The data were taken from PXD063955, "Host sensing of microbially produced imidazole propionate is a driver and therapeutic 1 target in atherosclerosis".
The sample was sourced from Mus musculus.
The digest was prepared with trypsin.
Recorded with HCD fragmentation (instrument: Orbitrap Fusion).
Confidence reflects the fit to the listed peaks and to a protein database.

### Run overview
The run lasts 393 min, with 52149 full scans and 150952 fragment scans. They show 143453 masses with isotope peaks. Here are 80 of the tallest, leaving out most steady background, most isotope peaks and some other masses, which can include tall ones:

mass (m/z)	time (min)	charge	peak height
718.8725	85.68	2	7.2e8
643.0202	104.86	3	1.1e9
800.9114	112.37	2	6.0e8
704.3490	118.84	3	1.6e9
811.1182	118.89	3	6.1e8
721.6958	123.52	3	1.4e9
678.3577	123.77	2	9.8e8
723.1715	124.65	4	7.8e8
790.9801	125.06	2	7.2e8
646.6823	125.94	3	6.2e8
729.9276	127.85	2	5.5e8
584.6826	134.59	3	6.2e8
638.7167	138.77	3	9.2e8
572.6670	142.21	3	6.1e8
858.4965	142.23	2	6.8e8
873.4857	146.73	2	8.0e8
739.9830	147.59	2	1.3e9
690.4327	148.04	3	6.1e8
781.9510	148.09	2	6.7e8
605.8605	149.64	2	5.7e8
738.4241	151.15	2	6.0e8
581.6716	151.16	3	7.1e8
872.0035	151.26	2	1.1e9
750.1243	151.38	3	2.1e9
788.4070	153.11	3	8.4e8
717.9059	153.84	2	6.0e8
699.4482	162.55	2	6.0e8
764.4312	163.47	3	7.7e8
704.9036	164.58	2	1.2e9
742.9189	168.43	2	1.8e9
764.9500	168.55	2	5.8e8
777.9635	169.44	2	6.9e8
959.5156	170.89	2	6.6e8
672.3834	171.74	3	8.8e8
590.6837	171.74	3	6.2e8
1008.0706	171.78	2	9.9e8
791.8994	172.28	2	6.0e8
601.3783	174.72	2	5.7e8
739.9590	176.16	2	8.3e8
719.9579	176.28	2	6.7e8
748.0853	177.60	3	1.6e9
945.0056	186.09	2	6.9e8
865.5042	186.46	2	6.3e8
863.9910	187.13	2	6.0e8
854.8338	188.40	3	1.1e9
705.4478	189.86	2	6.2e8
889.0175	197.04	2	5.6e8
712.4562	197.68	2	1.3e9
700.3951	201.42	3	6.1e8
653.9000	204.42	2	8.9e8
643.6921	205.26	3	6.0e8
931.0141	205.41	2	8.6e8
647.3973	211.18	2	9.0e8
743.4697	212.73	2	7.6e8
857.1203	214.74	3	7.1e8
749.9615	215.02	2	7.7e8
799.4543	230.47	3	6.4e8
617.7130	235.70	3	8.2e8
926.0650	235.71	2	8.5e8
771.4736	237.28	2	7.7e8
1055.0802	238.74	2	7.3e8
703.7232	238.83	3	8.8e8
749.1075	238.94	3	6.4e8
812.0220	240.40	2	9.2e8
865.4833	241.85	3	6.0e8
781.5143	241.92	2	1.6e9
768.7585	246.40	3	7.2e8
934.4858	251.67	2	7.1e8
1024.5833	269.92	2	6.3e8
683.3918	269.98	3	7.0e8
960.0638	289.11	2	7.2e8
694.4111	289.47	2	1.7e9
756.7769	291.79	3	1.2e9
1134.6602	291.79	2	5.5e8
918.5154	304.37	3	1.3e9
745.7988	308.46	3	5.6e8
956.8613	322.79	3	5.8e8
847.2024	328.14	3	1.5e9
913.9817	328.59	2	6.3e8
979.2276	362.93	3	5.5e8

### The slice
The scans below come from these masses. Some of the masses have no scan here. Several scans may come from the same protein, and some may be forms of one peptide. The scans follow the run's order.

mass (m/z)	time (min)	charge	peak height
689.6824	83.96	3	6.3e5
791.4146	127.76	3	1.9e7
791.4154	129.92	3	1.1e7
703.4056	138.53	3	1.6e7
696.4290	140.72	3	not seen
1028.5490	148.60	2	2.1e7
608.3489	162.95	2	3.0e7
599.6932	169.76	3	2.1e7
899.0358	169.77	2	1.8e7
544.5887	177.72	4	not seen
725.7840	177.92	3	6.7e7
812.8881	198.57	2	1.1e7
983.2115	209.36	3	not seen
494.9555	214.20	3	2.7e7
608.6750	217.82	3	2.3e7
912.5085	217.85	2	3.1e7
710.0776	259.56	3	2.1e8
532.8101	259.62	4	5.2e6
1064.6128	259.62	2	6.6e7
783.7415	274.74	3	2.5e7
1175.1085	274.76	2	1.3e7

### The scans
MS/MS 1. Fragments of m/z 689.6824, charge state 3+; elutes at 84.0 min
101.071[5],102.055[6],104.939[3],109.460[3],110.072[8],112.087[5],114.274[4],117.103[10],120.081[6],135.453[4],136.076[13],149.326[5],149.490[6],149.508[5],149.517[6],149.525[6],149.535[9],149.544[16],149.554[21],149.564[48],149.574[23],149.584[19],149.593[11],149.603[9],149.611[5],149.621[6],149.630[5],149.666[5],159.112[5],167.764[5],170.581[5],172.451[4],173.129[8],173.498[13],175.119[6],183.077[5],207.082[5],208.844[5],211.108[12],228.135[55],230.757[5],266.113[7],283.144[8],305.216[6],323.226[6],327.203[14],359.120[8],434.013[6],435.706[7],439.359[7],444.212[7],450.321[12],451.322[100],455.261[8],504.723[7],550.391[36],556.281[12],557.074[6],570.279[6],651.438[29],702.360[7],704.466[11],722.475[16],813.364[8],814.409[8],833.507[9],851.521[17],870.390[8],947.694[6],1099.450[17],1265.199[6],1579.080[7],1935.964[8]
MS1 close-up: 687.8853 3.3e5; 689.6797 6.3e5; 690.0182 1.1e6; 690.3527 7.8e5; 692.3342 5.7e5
Annotated peaks: {"451.322": "y1 +K[+304.2071]", "550.391": "y2 +V", "651.438": "y3 +T", "722.475": "y4 +A", "851.521": "y5 +E", "228.135": "b2 +VQ", "327.203": "b3 +V", "455.261": "b4 +Q", "870.390": "b8", "704.466": "y4-H2O", "833.507": "y5-H2O", "211.108": "b2-NH3", "1099.450": "b10-H2O", "359.120": "int. DNE", "101.071": "imm Q", "102.055": "imm E", "305.216": "tag ion"}
Candidates:
1. VQVQDNEGC[+57.0215]SVEATVK[+304.2071] (confidence 99%)

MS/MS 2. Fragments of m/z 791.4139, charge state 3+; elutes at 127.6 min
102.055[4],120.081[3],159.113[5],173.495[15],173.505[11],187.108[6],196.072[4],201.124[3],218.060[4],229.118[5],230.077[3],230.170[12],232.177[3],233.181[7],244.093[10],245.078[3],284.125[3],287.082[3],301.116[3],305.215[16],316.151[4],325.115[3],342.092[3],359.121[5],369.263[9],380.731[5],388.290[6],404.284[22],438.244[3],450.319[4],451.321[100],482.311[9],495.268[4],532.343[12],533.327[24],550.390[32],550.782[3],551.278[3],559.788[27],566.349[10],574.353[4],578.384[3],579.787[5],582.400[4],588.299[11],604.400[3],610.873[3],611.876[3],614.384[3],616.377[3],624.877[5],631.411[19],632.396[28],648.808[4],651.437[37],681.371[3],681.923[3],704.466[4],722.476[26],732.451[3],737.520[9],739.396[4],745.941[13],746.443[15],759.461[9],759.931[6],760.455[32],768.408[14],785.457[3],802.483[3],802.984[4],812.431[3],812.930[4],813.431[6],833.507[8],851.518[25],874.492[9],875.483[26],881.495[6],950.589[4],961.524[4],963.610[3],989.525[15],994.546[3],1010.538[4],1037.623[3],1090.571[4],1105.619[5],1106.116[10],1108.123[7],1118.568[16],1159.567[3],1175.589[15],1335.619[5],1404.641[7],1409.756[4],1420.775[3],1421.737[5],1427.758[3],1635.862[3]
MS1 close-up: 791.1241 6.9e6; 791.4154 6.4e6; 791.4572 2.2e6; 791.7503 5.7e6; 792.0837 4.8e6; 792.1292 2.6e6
Relative to scan 1, this peptide measures about 305.19 Da heavier. Recurring here: that scan's y1, y2, y3, y4 and y5. Shifted by that mass: that scan's b2 to 533.327, b3 to 632.396, b4 to 760.455, b8 to 1175.589.
Annotated peaks: {"451.321": "y1 +K[+304.2071]", "550.390": "y2 +V", "651.437": "y3 +T", "722.476": "y4 +A", "851.518": "y5 +E", "950.589": "y6 +V", "1037.623": "y7 +S", "404.284": "b1 +[+304.2071]-V", "533.327": "b2 +Q[+0.9840]", "632.396": "b3 +V", "760.455": "b4 +Q", "875.483": "b5 +D", "989.525": "b6 +N", "1118.568": "b7 +E", "1175.589": "b8 +G", "1335.619": "b9 +C[+57.0215]", "704.466": "y4-H2O", "833.507": "y5-H2O", "614.384": "b3-H2O", "1404.641": "b10-H2O", "604.400": "a3", "961.524": "a6", "1090.571": "a7", "159.113": "int. SV-CO", "187.108": "int. SV", "201.124": "int. TV", "218.060": "int. GC[+57.0215]", "229.118": "int. Q[+0.9840]V", "230.077": "int. DN", "244.093": "int. QD", "301.116": "int. NEG", "316.151": "int. SVE", "359.121": "int. DNE", "102.055": "imm E", "305.215": "tag ion"}
Candidates:
1. [+304.2071]-VQ[+0.9840]VQDNEGC[+57.0215]SVEATVK[+304.2071] (confidence 50%)
2. [+304.2071]-VQVQ[+0.9840]DNEGC[+57.0215]SVEATVK[+304.2071] (confidence 45%)
These differ only in where the modification sits.

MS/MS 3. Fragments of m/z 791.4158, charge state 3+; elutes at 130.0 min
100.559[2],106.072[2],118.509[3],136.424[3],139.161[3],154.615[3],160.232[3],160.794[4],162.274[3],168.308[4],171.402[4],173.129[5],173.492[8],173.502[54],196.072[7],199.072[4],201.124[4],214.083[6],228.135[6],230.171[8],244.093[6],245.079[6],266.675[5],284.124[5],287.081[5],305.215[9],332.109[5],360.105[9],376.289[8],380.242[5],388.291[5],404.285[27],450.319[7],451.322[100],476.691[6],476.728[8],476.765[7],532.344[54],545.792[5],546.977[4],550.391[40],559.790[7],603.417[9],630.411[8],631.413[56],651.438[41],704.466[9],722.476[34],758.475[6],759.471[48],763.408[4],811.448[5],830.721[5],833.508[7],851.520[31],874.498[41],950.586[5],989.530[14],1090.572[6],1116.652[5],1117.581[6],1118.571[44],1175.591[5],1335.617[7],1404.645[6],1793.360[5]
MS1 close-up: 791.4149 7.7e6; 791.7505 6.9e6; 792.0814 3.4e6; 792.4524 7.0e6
Relative to scan 1, this peptide measures about 305.20 Da heavier. The peaks in common include that scan's y1, y2, y3, y4 and y5. Moved by the same mass: scan 1's b8 to 1175.591.
Annotated peaks: {"451.322": "y1 +K[+304.2071]", "550.391": "y2 +V", "651.438": "y3 +T", "722.476": "y4 +A", "851.520": "y5 +E", "950.586": "y6 +V", "404.285": "b1 +[+304.2071]-V", "532.344": "b2 +Q", "631.413": "b3 +V", "759.471": "b4 +Q", "874.498": "b5 +D", "989.530": "b6 +N[+0.9840]", "1118.571": "b7 +E", "1175.591": "b8 +G", "1335.617": "b9 +C[+57.0215]", "704.466": "y4-H2O", "833.508": "y5-H2O", "1404.645": "b10-H2O", "376.289": "a1", "603.417": "a3", "1090.572": "a7", "173.129": "int. TV-CO", "201.124": "int. TV", "228.135": "int. QV", "244.093": "int. QD", "245.079": "int. N[+0.9840]E", "360.105": "int. DN[+0.9840]E", "305.215": "tag ion"}
Candidates:
1. [+304.2071]-VQVQDN[+0.9840]EGC[+57.0215]SVEATVK[+304.2071] (confidence 99%)

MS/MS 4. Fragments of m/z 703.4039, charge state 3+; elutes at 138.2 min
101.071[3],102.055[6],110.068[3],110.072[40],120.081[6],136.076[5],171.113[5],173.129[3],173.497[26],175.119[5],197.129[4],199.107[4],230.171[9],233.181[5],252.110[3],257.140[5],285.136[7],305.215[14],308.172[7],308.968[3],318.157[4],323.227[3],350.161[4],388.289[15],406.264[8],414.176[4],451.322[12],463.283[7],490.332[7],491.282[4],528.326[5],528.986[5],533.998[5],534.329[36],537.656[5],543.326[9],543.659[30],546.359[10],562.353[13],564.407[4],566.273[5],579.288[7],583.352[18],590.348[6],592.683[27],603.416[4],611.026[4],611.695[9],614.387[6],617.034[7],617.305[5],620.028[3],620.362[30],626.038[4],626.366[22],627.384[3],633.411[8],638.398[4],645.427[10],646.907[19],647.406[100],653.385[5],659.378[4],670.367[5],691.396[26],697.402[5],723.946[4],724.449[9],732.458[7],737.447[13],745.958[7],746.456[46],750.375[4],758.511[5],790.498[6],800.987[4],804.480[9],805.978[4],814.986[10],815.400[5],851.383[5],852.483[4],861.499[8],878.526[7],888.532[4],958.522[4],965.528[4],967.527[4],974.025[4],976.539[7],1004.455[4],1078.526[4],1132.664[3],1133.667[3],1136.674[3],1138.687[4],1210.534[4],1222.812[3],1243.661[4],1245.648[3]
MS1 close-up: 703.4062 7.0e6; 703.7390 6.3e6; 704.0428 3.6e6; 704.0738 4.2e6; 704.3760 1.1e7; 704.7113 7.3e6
Annotated peaks: {"617.305": "y5", "815.400": "y7 +PT", "406.264": "b1 +[+304.2071]-T", "463.283": "b2 +G", "562.353": "b3 +V", "691.396": "b4 +E", "804.480": "b5 +L", "861.499": "b6 +G", "647.406": "b7++ +K[+304.2071]", "746.456": "b9++ +PT", "814.986": "b10++ +H", "638.398": "b7-H2O++", "737.447": "b9-H2O++", "805.978": "b10-H2O++", "697.402": "prec-H2O+++", "603.416": "int. LGK[+304.2071]", "732.458": "int. ELGK[+304.2071]", "102.055": "imm E", "110.072": "imm H", "120.081": "imm F", "305.215": "tag ion"}
Candidates:
1. [+304.2071]-TGVELGK[+304.2071]PTHFTVN (confidence 99%)

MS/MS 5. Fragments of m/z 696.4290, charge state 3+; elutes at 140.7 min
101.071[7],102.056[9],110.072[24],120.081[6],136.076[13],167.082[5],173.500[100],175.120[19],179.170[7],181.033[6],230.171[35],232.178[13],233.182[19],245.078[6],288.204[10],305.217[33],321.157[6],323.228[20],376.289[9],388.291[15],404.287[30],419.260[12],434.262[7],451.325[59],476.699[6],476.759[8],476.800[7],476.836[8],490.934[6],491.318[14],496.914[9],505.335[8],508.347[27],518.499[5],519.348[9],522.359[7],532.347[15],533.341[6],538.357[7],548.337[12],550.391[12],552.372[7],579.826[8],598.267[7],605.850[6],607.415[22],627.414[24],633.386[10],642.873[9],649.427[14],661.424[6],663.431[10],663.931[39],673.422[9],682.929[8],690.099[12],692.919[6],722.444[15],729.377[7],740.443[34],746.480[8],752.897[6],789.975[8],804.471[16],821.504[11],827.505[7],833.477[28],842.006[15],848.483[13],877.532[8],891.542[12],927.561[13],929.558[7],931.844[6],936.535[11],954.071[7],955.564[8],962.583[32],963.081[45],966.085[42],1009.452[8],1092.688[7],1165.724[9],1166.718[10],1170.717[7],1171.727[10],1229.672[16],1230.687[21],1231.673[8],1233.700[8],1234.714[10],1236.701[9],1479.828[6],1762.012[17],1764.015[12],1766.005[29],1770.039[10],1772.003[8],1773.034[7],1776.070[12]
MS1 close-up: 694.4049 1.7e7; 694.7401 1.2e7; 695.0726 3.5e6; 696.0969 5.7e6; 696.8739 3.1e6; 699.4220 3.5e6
Annotated peaks: {"451.325": "y1 +K[+304.2071]", "508.347": "y2 +G", "607.415": "y3 +V", "722.444": "y4 +D", "821.504": "y5 +V", "627.414": "y6++ +K[+304.2071]", "842.006": "y11++", "404.287": "b1 +[+304.2071]-V", "491.318": "b2 +S", "548.337": "b3 +G", "661.424": "b4 +L", "833.477": "b6 +GD", "633.386": "b7++ +K[+304.2071]", "682.929": "b8++ +V", "740.443": "b9++ +D", "789.975": "b10++ +V", "376.289": "a1", "690.099": "prec-H2O+++", "746.480": "int. K[+304.2071]VDV", "305.217": "tag ion"}
Candidates:
1. [+304.2071]-VSGLGDK[+304.2071]VDVGK[+304.2071] at M+1 (confidence 99%)

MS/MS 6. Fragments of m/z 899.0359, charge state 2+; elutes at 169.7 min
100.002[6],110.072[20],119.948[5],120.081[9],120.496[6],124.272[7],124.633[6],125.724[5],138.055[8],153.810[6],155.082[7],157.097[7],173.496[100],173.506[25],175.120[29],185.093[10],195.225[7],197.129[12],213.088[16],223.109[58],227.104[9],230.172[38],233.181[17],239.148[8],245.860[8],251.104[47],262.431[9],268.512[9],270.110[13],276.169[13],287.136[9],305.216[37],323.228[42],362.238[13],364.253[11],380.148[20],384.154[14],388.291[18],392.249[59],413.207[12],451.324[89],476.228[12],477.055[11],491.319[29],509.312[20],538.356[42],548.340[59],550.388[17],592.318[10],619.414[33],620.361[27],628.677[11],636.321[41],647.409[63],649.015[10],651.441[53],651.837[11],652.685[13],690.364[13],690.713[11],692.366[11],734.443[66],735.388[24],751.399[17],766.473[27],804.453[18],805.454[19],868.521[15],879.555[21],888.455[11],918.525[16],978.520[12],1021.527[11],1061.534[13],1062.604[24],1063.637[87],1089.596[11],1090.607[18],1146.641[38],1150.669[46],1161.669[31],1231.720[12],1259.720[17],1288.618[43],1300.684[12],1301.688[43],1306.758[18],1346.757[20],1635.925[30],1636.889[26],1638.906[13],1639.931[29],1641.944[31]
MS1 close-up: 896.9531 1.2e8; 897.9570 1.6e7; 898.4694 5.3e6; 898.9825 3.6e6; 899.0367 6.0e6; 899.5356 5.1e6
Annotated peaks: {"451.324": "y1 +K[+304.2071]", "538.356": "y2 +S", "651.441": "y3 +L", "766.473": "y4 +D", "879.555": "y5 +L", "1063.637": "y7 +PS", "1150.669": "y8 +S", "1306.758": "y10 +GV", "392.249": "b1 +[+304.2071]-S", "491.319": "b2 +V", "548.340": "b3 +G", "647.409": "b4 +V", "734.443": "b5 +S", "918.525": "b7 +PS", "1146.641": "b9 +LD", "1259.720": "b10 +L", "1346.757": "b11 +S", "1231.720": "y9-H2O", "364.253": "a1", "619.414": "a4", "413.207": "int. PSLD", "305.216": "tag ion"}
Candidates:
1. [+304.2071]-SVGVSPSLDLSK[+304.2071] (confidence 99%)

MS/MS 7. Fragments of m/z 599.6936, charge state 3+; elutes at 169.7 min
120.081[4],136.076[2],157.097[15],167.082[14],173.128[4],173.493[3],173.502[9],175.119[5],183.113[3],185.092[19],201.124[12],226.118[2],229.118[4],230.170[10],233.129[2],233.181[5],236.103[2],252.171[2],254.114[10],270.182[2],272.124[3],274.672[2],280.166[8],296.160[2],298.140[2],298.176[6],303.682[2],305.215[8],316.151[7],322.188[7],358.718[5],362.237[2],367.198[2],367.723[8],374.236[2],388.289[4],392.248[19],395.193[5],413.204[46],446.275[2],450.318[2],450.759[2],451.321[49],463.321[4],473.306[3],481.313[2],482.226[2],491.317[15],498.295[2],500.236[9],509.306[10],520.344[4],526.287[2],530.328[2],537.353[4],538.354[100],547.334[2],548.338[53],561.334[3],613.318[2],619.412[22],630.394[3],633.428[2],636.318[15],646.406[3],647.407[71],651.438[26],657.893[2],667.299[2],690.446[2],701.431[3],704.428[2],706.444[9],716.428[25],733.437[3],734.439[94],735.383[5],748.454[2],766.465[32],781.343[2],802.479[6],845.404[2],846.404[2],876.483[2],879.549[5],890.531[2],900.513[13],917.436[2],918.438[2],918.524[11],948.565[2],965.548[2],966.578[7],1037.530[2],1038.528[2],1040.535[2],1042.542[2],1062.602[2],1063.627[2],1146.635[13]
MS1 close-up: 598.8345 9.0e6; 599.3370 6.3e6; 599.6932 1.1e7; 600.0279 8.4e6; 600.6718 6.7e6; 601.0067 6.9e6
Same neutral mass as scan 6, at another charge and at about the same time. The peaks in common include that scan's b7, b9, y1, y2, y3, y4, y5 and y7.
Annotated peaks: {"451.321": "y1 +K[+304.2071]", "538.354": "y2 +S", "651.438": "y3 +L", "766.465": "y4 +D", "879.549": "y5 +L", "966.578": "y6 +S", "1063.627": "y7 +P", "392.248": "b1 +[+304.2071]-S", "491.317": "b2 +V", "548.338": "b3 +G", "647.407": "b4 +V", "734.439": "b5 +S", "918.524": "b7 +PS", "1146.635": "b9 +LD", "633.428": "y3-H2O", "748.454": "y4-H2O", "948.565": "y6-H2O", "473.306": "b2-H2O", "530.328": "b3-H2O", "716.428": "b5-H2O", "900.513": "b7-H2O", "463.321": "a2", "520.344": "a3", "619.412": "a4", "706.444": "a5", "890.531": "a7", "157.097": "int. VG", "167.082": "int. SP-H2O", "173.128": "int. SL-CO", "183.113": "int. SL-H2O", "185.092": "int. SP", "201.124": "int. SL", "229.118": "int. LD", "254.114": "int. SPS-H2O", "272.124": "int. SPS", "280.166": "int. PSL-H2O", "298.140": "int. SLD-H2O", "298.176": "int. PSL", "316.151": "int. SLD", "413.204": "int. PSLD", "526.287": "int. PSLDL", "613.318": "int. PSLDLS", "305.215": "tag ion"}
Candidates:
1. [+304.2071]-SVGVSPSLDLSK[+304.2071] (confidence 99%)

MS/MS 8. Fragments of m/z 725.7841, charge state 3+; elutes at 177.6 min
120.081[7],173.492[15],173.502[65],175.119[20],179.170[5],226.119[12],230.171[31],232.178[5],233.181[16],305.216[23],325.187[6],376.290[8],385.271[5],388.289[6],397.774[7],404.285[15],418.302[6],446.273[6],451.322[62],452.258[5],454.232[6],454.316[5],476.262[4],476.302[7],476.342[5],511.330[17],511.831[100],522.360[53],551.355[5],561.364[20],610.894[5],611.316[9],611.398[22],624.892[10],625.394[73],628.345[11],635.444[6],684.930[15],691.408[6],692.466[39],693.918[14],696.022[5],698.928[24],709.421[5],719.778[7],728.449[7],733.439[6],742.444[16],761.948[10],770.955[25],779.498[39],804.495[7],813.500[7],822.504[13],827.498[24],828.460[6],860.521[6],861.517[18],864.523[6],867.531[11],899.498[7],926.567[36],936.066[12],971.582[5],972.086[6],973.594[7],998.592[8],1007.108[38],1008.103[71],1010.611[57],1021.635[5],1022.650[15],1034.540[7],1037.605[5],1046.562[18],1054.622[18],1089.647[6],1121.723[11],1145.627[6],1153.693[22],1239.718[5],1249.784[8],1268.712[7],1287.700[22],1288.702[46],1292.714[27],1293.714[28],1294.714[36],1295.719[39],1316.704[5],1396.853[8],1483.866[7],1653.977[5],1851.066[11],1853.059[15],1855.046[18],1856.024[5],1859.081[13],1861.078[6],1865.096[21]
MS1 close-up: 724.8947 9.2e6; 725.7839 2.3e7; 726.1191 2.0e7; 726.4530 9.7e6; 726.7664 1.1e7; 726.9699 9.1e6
Annotated peaks: {"451.322": "y1 +K[+304.2071]", "522.360": "y2 +A", "635.444": "y3 +L", "692.466": "y4 +G", "779.498": "y5 +S", "926.567": "y6 +F", "1054.622": "y7 +Q", "1153.693": "y8 +V", "1268.712": "y9 +D", "691.408": "y10++ +L", "397.774": "b2++ +[+304.2071]-GK[+304.2071]", "454.316": "b3++ +L", "1022.650": "b4 +D", "511.831": "b4++", "1121.723": "b5 +V", "561.364": "b5++", "1249.784": "b6 +Q", "625.394": "b6++", "1396.853": "b7 +F", "698.928": "b7++", "742.444": "b8++ +S", "770.955": "b9++ +G", "1653.977": "b10 +L", "827.498": "b10++", "1037.605": "y7-NH3", "733.439": "b8-H2O++", "761.948": "b9-H2O++", "719.778": "prec-H2O+++", "120.081": "imm F", "305.216": "tag ion"}
Candidates:
1. [+304.2071]-GK[+304.2071]LDVQFSGLAK[+304.2071] (confidence 99%)

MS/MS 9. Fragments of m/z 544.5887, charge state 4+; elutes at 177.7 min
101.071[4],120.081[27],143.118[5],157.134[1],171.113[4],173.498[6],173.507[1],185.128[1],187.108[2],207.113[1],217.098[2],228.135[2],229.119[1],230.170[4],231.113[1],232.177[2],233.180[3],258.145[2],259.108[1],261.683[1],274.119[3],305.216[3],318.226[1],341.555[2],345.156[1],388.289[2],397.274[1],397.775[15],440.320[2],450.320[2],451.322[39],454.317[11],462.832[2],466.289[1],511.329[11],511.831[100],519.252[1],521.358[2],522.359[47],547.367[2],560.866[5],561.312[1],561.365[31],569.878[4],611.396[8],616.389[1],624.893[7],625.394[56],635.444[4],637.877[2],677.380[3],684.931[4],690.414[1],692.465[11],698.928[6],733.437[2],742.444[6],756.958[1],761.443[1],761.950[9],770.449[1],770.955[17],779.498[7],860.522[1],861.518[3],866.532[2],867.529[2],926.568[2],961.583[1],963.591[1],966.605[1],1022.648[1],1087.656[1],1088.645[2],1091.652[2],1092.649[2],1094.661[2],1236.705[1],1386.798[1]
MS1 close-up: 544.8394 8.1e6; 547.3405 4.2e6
The same neutral mass as scan 8, in a different charge state and at about the same time. Shared peaks include scan 8's b8++, b9++, y1, y2, y3, y4, y5 and y6.
Annotated peaks: {"451.322": "y1 +K[+304.2071]", "522.359": "y2 +A", "261.683": "y2++", "635.444": "y3 +L", "318.226": "y3++", "692.465": "y4 +G", "779.498": "y5 +S", "926.568": "y6 +F", "397.775": "b2++ +[+304.2071]-GK[+304.2071]", "454.317": "b3++ +L", "1022.648": "b4 +D", "511.831": "b4++", "561.365": "b5++ +V", "625.394": "b6++ +Q", "698.928": "b7++ +F", "742.444": "b8++ +S", "770.955": "b9++ +G", "616.389": "b6-H2O++", "690.414": "b7-NH3++", "733.437": "b8-H2O++", "761.950": "b9-H2O++", "143.118": "int. GL-CO", "157.134": "int. LA-CO", "171.113": "int. GL", "185.128": "int. LA", "228.135": "int. VQ", "229.119": "int. LD", "258.145": "int. SGL", "101.071": "imm Q", "120.081": "imm F", "305.216": "tag ion"}
Candidates:
1. [+304.2071]-GK[+304.2071]LDVQFSGLAK[+304.2071] (confidence 99%)

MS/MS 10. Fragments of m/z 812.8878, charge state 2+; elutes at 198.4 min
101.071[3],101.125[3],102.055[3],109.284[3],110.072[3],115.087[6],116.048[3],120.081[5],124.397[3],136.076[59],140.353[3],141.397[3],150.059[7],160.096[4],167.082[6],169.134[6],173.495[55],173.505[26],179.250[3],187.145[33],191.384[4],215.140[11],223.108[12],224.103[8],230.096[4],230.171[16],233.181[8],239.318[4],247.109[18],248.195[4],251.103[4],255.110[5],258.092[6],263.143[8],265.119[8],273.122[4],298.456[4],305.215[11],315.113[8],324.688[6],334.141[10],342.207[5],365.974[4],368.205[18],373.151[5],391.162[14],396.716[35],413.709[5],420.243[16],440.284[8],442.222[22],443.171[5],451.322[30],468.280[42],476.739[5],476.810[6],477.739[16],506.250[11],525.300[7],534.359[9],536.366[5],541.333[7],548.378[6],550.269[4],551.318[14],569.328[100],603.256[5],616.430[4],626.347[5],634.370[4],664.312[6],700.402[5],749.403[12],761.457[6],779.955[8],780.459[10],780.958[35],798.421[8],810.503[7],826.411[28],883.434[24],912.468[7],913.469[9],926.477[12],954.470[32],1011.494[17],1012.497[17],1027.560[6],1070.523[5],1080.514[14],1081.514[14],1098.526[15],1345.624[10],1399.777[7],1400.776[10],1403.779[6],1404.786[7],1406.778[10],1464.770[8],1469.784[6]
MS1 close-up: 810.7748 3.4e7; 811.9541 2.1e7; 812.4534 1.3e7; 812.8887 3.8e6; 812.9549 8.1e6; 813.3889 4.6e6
Annotated peaks: {"150.059": "y1 +M", "263.143": "y2 +I", "468.280": "b1 +[+304.2071]-Y", "569.328": "b2 +T", "826.411": "b4 +PC[+57.0215]", "883.434": "b5 +G", "954.470": "b6 +A", "1011.494": "b7 +G", "1098.526": "b8 +S", "551.318": "b2-H2O", "1080.514": "b8-H2O", "440.284": "a1", "541.333": "a2", "798.421": "a4", "926.477": "a6", "1070.523": "a8", "273.122": "int. GAGS", "315.113": "int. PC[+57.0215]G", "443.171": "int. PC[+57.0215]GAG", "136.076": "imm Y", "305.215": "tag ion", "1012.497": "b7 isotope", "1081.514": "b8-H2O isotope"}
Candidates:
1. [+304.2071]-YTPC[+57.0215]GAGSYTIM (confidence 99%)

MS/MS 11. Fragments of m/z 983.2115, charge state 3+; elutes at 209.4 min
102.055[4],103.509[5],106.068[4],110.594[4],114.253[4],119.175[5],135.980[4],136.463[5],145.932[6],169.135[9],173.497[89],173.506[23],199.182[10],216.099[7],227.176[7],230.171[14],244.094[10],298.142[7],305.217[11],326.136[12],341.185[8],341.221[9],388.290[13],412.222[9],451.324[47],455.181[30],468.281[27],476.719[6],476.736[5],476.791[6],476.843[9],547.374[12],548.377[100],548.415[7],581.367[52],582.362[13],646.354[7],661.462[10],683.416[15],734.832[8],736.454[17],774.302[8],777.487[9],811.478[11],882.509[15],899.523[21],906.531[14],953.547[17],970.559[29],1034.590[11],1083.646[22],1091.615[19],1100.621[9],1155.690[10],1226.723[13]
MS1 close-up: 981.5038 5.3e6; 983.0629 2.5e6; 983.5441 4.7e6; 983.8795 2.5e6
Annotated peaks: {"451.324": "y1 +K[+304.2071]", "548.377": "y2 +P", "661.462": "y3 +I", "646.354": "y9++", "468.281": "b1 +[+304.2071]-Y", "581.367": "b2 +I", "777.487": "b4 +PV", "906.531": "b5 +Q[+0.9840]", "1034.590": "b6 +Q", "1091.615": "b7 +G", "953.547": "y6-NH3", "305.217": "tag ion"}
Candidates:
1. [+304.2071]-YIPVQ[+0.9840]QGPVGVNVTYGGDHIPK[+304.2071] (confidence 95%)

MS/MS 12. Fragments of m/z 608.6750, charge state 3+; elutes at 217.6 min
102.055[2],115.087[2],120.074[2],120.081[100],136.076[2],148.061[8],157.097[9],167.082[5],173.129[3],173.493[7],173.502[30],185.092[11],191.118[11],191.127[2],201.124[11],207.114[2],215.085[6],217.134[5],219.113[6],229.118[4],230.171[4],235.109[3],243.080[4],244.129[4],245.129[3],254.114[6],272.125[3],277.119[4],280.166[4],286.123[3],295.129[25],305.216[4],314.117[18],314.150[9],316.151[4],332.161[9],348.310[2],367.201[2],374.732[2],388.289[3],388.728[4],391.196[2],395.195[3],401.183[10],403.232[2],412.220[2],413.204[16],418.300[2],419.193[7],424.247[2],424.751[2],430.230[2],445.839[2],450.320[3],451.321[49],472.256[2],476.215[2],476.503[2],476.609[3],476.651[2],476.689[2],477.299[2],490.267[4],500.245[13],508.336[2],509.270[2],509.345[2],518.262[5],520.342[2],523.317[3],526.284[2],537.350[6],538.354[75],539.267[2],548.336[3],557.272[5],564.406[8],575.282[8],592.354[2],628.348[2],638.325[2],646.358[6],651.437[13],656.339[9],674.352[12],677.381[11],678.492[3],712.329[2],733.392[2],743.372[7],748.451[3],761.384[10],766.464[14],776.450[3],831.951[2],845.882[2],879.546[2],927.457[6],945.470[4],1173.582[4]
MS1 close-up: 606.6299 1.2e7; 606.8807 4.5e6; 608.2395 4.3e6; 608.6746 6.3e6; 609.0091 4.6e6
Compared with scan 7, this peptide measures about 26.94 Da heavier. The peaks in common include scan 7's y1, y2, y3, y4 and y5. Moved by the same mass: that scan's b1 to 419.193 (b4 here), b2 to 518.262 (b5 here), b3 to 575.282 (b6 here), b4 to 674.352 (b7 here), b5 to 761.384 (b8 here).
Annotated peaks: {"451.321": "y1 +K[+304.2071]", "538.354": "y2 +S", "651.437": "y3 +L", "766.464": "y4 +D", "879.546": "y5 +L", "185.092": "b2 +SP", "332.161": "b3 +F", "419.193": "b4 +S", "518.262": "b5 +V", "575.282": "b6 +G", "674.352": "b7 +V", "761.384": "b8 +S", "945.470": "b10 +PS", "1173.582": "b12 +LD", "520.342": "y2-H2O", "748.451": "y4-H2O", "374.732": "y4-H2O++", "523.317": "y7-H2O++", "167.082": "b2-H2O", "314.150": "b3-H2O", "401.183": "b4-H2O", "557.272": "b6-H2O", "656.339": "b7-H2O", "743.372": "b8-H2O", "927.457": "b10-H2O", "157.097": "a2", "391.196": "a4", "490.267": "a5", "646.358": "a7", "733.392": "a8", "173.129": "int. SL-CO", "201.124": "int. SL", "207.114": "int. FS-CO", "217.134": "int. PF-CO", "229.118": "int. LD", "235.109": "int. FS", "244.129": "int. SVG", "245.129": "int. PF", "254.114": "int. SPS-H2O", "272.125": "int. SPS", "316.151": "int. SLD", "413.204": "int. PSLD", "526.284": "int. PSLDL", "120.081": "imm F", "305.216": "tag ion"}
Candidates:
1. SPFSVGVSPSLDLSK[+304.2071] (confidence 99%)

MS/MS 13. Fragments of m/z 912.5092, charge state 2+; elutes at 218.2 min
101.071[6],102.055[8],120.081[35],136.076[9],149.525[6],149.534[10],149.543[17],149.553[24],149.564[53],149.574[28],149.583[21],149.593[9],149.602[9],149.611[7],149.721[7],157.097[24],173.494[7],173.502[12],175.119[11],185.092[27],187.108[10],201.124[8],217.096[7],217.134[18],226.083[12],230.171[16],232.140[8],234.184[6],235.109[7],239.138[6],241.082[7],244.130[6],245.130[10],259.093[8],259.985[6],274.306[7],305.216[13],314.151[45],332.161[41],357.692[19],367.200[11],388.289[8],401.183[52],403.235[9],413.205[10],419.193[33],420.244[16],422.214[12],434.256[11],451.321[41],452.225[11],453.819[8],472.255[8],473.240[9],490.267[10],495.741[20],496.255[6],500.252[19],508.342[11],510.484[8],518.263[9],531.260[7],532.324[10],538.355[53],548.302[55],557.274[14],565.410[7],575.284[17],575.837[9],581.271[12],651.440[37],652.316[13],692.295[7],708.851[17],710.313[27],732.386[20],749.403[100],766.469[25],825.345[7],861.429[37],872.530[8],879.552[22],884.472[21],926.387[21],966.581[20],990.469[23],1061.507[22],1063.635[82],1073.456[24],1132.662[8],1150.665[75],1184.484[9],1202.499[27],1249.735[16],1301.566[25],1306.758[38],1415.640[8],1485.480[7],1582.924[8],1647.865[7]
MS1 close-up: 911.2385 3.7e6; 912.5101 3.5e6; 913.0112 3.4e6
Same neutral mass as scan 12, in a different charge state. Recurring here: that scan's b4, b5, b6, y1, y2, y3, y4 and y5.
Annotated peaks: {"451.321": "y1 +K[+304.2071]", "538.355": "y2 +S", "651.440": "y3 +L", "766.469": "y4 +D", "879.552": "y5 +L", "966.581": "y6 +S", "1063.635": "y7 +P", "532.324": "y7++", "1150.665": "y8 +S", "575.837": "y8++", "1249.735": "y9 +V", "1306.758": "y10 +G", "185.092": "b2 +SP", "332.161": "b3 +F", "419.193": "b4 +S", "518.263": "b5 +V", "575.284": "b6 +G", "1132.662": "y8-H2O", "314.151": "b3-H2O", "401.183": "b4-H2O", "500.252": "b5-H2O", "557.274": "b6-H2O", "157.097": "a2", "490.267": "a5", "187.108": "int. SV", "201.124": "int. SL", "217.096": "int. FS-H2O", "217.134": "int. PF-CO", "235.109": "int. FS", "244.130": "int. SVG", "245.130": "int. PF", "413.205": "int. PSLD", "120.081": "imm F", "305.216": "tag ion"}
Candidates:
1. SPFSVGVSPSLDLSK[+304.2071] (confidence 99%)

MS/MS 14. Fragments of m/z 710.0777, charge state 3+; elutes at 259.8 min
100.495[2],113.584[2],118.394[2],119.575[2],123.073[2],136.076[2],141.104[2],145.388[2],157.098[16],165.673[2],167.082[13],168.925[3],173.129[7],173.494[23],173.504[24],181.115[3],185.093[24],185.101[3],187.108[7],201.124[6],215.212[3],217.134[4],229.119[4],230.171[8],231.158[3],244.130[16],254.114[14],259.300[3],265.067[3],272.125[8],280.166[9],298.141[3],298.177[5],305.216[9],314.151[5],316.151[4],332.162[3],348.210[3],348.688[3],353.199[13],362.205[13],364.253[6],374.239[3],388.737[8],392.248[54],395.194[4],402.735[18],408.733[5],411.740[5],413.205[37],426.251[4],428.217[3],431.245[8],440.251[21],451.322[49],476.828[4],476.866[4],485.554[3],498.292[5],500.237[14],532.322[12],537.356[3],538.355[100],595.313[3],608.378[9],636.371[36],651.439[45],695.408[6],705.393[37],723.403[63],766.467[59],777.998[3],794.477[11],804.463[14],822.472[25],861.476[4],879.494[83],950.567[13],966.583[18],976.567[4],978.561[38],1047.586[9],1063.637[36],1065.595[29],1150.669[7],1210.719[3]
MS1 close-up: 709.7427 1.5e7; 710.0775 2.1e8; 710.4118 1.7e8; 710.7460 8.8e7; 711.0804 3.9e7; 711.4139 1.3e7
Compared with scan 13, this peptide measures about 304.21 Da heavier. The peaks in common include that scan's y1, y2, y3, y4, y6, y7, y7++ and y8. Moved by the same mass: scan 13's b3 to 636.371, b4 to 723.403, b5 to 822.472, b6 to 879.494.
Annotated peaks: {"451.322": "y1 +K[+304.2071]", "538.355": "y2 +S", "651.439": "y3 +L", "766.467": "y4 +D", "966.583": "y6 +SL", "1063.637": "y7 +P", "532.322": "y7++", "1150.669": "y8 +S", "498.292": "y12+++", "392.248": "b1 +[+304.2071]-S", "636.371": "b3 +PF", "723.403": "b4 +S", "822.472": "b5 +V", "879.494": "b6 +G", "978.561": "b7 +V", "1065.595": "b8 +S", "705.393": "b4-H2O", "804.463": "b5-H2O", "861.476": "b6-H2O", "1047.586": "b8-H2O", "364.253": "a1", "608.378": "a3", "695.408": "a4", "794.477": "a5", "950.567": "a7", "157.098": "int. VG", "167.082": "int. SP-H2O", "173.129": "int. SL-CO", "185.093": "int. SP", "187.108": "int. SV", "201.124": "int. SL", "229.119": "int. LD", "244.130": "int. SVG", "254.114": "int. SPS-H2O", "272.125": "int. SPS", "280.166": "int. PSL-H2O", "298.141": "int. SLD-H2O", "298.177": "int. PSL", "314.151": "int. PFS-H2O", "316.151": "int. SLD", "332.162": "int. PFS", "413.205": "int. PSLD", "305.216": "tag ion"}
Candidates:
1. [+304.2071]-SPFSVGVSPSLDLSK[+304.2071] (confidence 99%)

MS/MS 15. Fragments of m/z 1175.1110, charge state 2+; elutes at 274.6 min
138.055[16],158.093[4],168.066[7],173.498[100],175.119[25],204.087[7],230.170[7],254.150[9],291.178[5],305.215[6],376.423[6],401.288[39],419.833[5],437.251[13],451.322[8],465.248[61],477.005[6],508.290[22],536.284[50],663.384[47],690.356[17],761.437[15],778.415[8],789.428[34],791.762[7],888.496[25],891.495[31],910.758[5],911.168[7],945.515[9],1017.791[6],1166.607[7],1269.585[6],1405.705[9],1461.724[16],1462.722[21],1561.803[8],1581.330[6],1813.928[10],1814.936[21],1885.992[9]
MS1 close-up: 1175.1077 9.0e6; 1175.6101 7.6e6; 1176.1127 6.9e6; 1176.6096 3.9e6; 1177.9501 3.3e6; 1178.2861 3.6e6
Annotated peaks: {"175.119": "y1 +R", "401.288": "y3 +II", "663.384": "y5 +FD", "778.415": "y6 +D", "891.495": "y7 +I", "1461.724": "y13", "1813.928": "y17", "465.248": "b1 +[+304.2071]-C[+57.0215]", "536.284": "b2 +A", "690.356": "b4 +PG", "789.428": "b5 +V", "888.496": "b6 +V", "945.515": "b7 +G", "158.093": "y1-NH3", "437.251": "a1", "508.290": "a2", "761.437": "a5", "1166.607": "prec-NH3++", "254.150": "int. PGV", "305.215": "tag ion", "1462.722": "y13 isotope", "1814.936": "y17 isotope"}
Candidates:
1. [+304.2071]-C[+57.0215]APGVVGPTEADIDFDIIR (confidence 99%)

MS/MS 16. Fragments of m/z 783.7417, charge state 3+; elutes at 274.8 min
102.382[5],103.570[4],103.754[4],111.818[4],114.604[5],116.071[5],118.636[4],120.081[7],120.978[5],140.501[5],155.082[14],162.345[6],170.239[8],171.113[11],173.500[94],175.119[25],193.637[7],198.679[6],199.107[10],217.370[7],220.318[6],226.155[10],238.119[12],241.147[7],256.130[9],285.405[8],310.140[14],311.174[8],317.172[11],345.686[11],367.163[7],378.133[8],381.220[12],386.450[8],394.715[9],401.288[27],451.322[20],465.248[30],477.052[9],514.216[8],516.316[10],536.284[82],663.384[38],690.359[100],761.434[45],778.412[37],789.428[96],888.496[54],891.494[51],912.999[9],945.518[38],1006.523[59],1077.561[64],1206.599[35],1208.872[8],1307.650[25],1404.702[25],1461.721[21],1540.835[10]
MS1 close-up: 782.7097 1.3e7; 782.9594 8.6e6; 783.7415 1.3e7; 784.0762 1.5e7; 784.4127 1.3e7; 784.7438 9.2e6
The same neutral mass as scan 15, in a different charge state and at about the same time. The peaks in common include that scan's b6, b7, y1, y3, y5, y6, y7 and y13.
Annotated peaks: {"175.119": "y1 +R", "401.288": "y3 +II", "516.316": "y4 +D", "663.384": "y5 +F", "778.412": "y6 +D", "891.494": "y7 +I", "1006.523": "y8 +D", "1077.561": "y9 +A", "1206.599": "y10 +E", "1307.650": "y11 +T", "1404.702": "y12 +P", "1461.721": "y13 +G", "465.248": "b1 +[+304.2071]-C[+57.0215]", "536.284": "b2 +A", "690.359": "b4 +PG", "789.428": "b5 +V", "888.496": "b6 +V", "945.518": "b7 +G", "761.434": "a5", "155.082": "int. PG", "171.113": "int. PT-CO", "199.107": "int. PT", "238.119": "int. GPT-H2O", "256.130": "int. GPT", "378.133": "int. DFD", "514.216": "int. PTEAD", "120.081": "imm F"}
Candidates:
1. [+304.2071]-C[+57.0215]APGVVGPTEADIDFDIIR (confidence 99%)

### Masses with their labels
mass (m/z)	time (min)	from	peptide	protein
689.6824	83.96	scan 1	VQVQDNEGC[+57.0215]SVEATVK[+304.2071]	Flna
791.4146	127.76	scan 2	[+304.2071]-VQ[+0.9840]VQDNEGC[+57.0215]SVEATVK[+304.2071] (site uncertain)	Flna
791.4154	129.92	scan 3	[+304.2071]-VQVQDN[+0.9840]EGC[+57.0215]SVEATVK[+304.2071]	Flna
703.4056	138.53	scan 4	[+304.2071]-TGVELGK[+304.2071]PTHFTVN	Flna
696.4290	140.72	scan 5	[+304.2071]-VSGLGDK[+304.2071]VDVGK[+304.2071] at M+1	Flna
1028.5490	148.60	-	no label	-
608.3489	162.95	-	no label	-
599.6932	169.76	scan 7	[+304.2071]-SVGVSPSLDLSK[+304.2071]	Flna
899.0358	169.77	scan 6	[+304.2071]-SVGVSPSLDLSK[+304.2071]	Flna
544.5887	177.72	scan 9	[+304.2071]-GK[+304.2071]LDVQFSGLAK[+304.2071]	Flna
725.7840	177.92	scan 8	[+304.2071]-GK[+304.2071]LDVQFSGLAK[+304.2071]	Flna
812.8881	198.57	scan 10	[+304.2071]-YTPC[+57.0215]GAGSYTIM	Flna
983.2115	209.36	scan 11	[+304.2071]-YIPVQ[+0.9840]QGPVGVNVTYGGDHIPK[+304.2071]	Flna
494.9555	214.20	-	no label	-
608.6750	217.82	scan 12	SPFSVGVSPSLDLSK[+304.2071]	Flna
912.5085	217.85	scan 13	SPFSVGVSPSLDLSK[+304.2071]	Flna
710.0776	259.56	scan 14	[+304.2071]-SPFSVGVSPSLDLSK[+304.2071]	Flna
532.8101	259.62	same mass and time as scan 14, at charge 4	[+304.2071]-SPFSVGVSPSLDLSK[+304.2071]	Flna
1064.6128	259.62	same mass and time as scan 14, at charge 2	[+304.2071]-SPFSVGVSPSLDLSK[+304.2071]	Flna
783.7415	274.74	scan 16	[+304.2071]-C[+57.0215]APGVVGPTEADIDFDIIR	Flna
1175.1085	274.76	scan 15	[+304.2071]-C[+57.0215]APGVVGPTEADIDFDIIR	Flna

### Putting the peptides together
- Scans 1, 2, 3, 4, 5, 6, 7, 8, 9, 10, 11, 12, 13, 14, 15 and 16: 9 peptides of Filamin-A (Flna, Q8BTM8). These scans cover residues 709-724, 810-828, 838-849, 885-898, 905-916, 937-973 and 976-987 of its 2647 residues.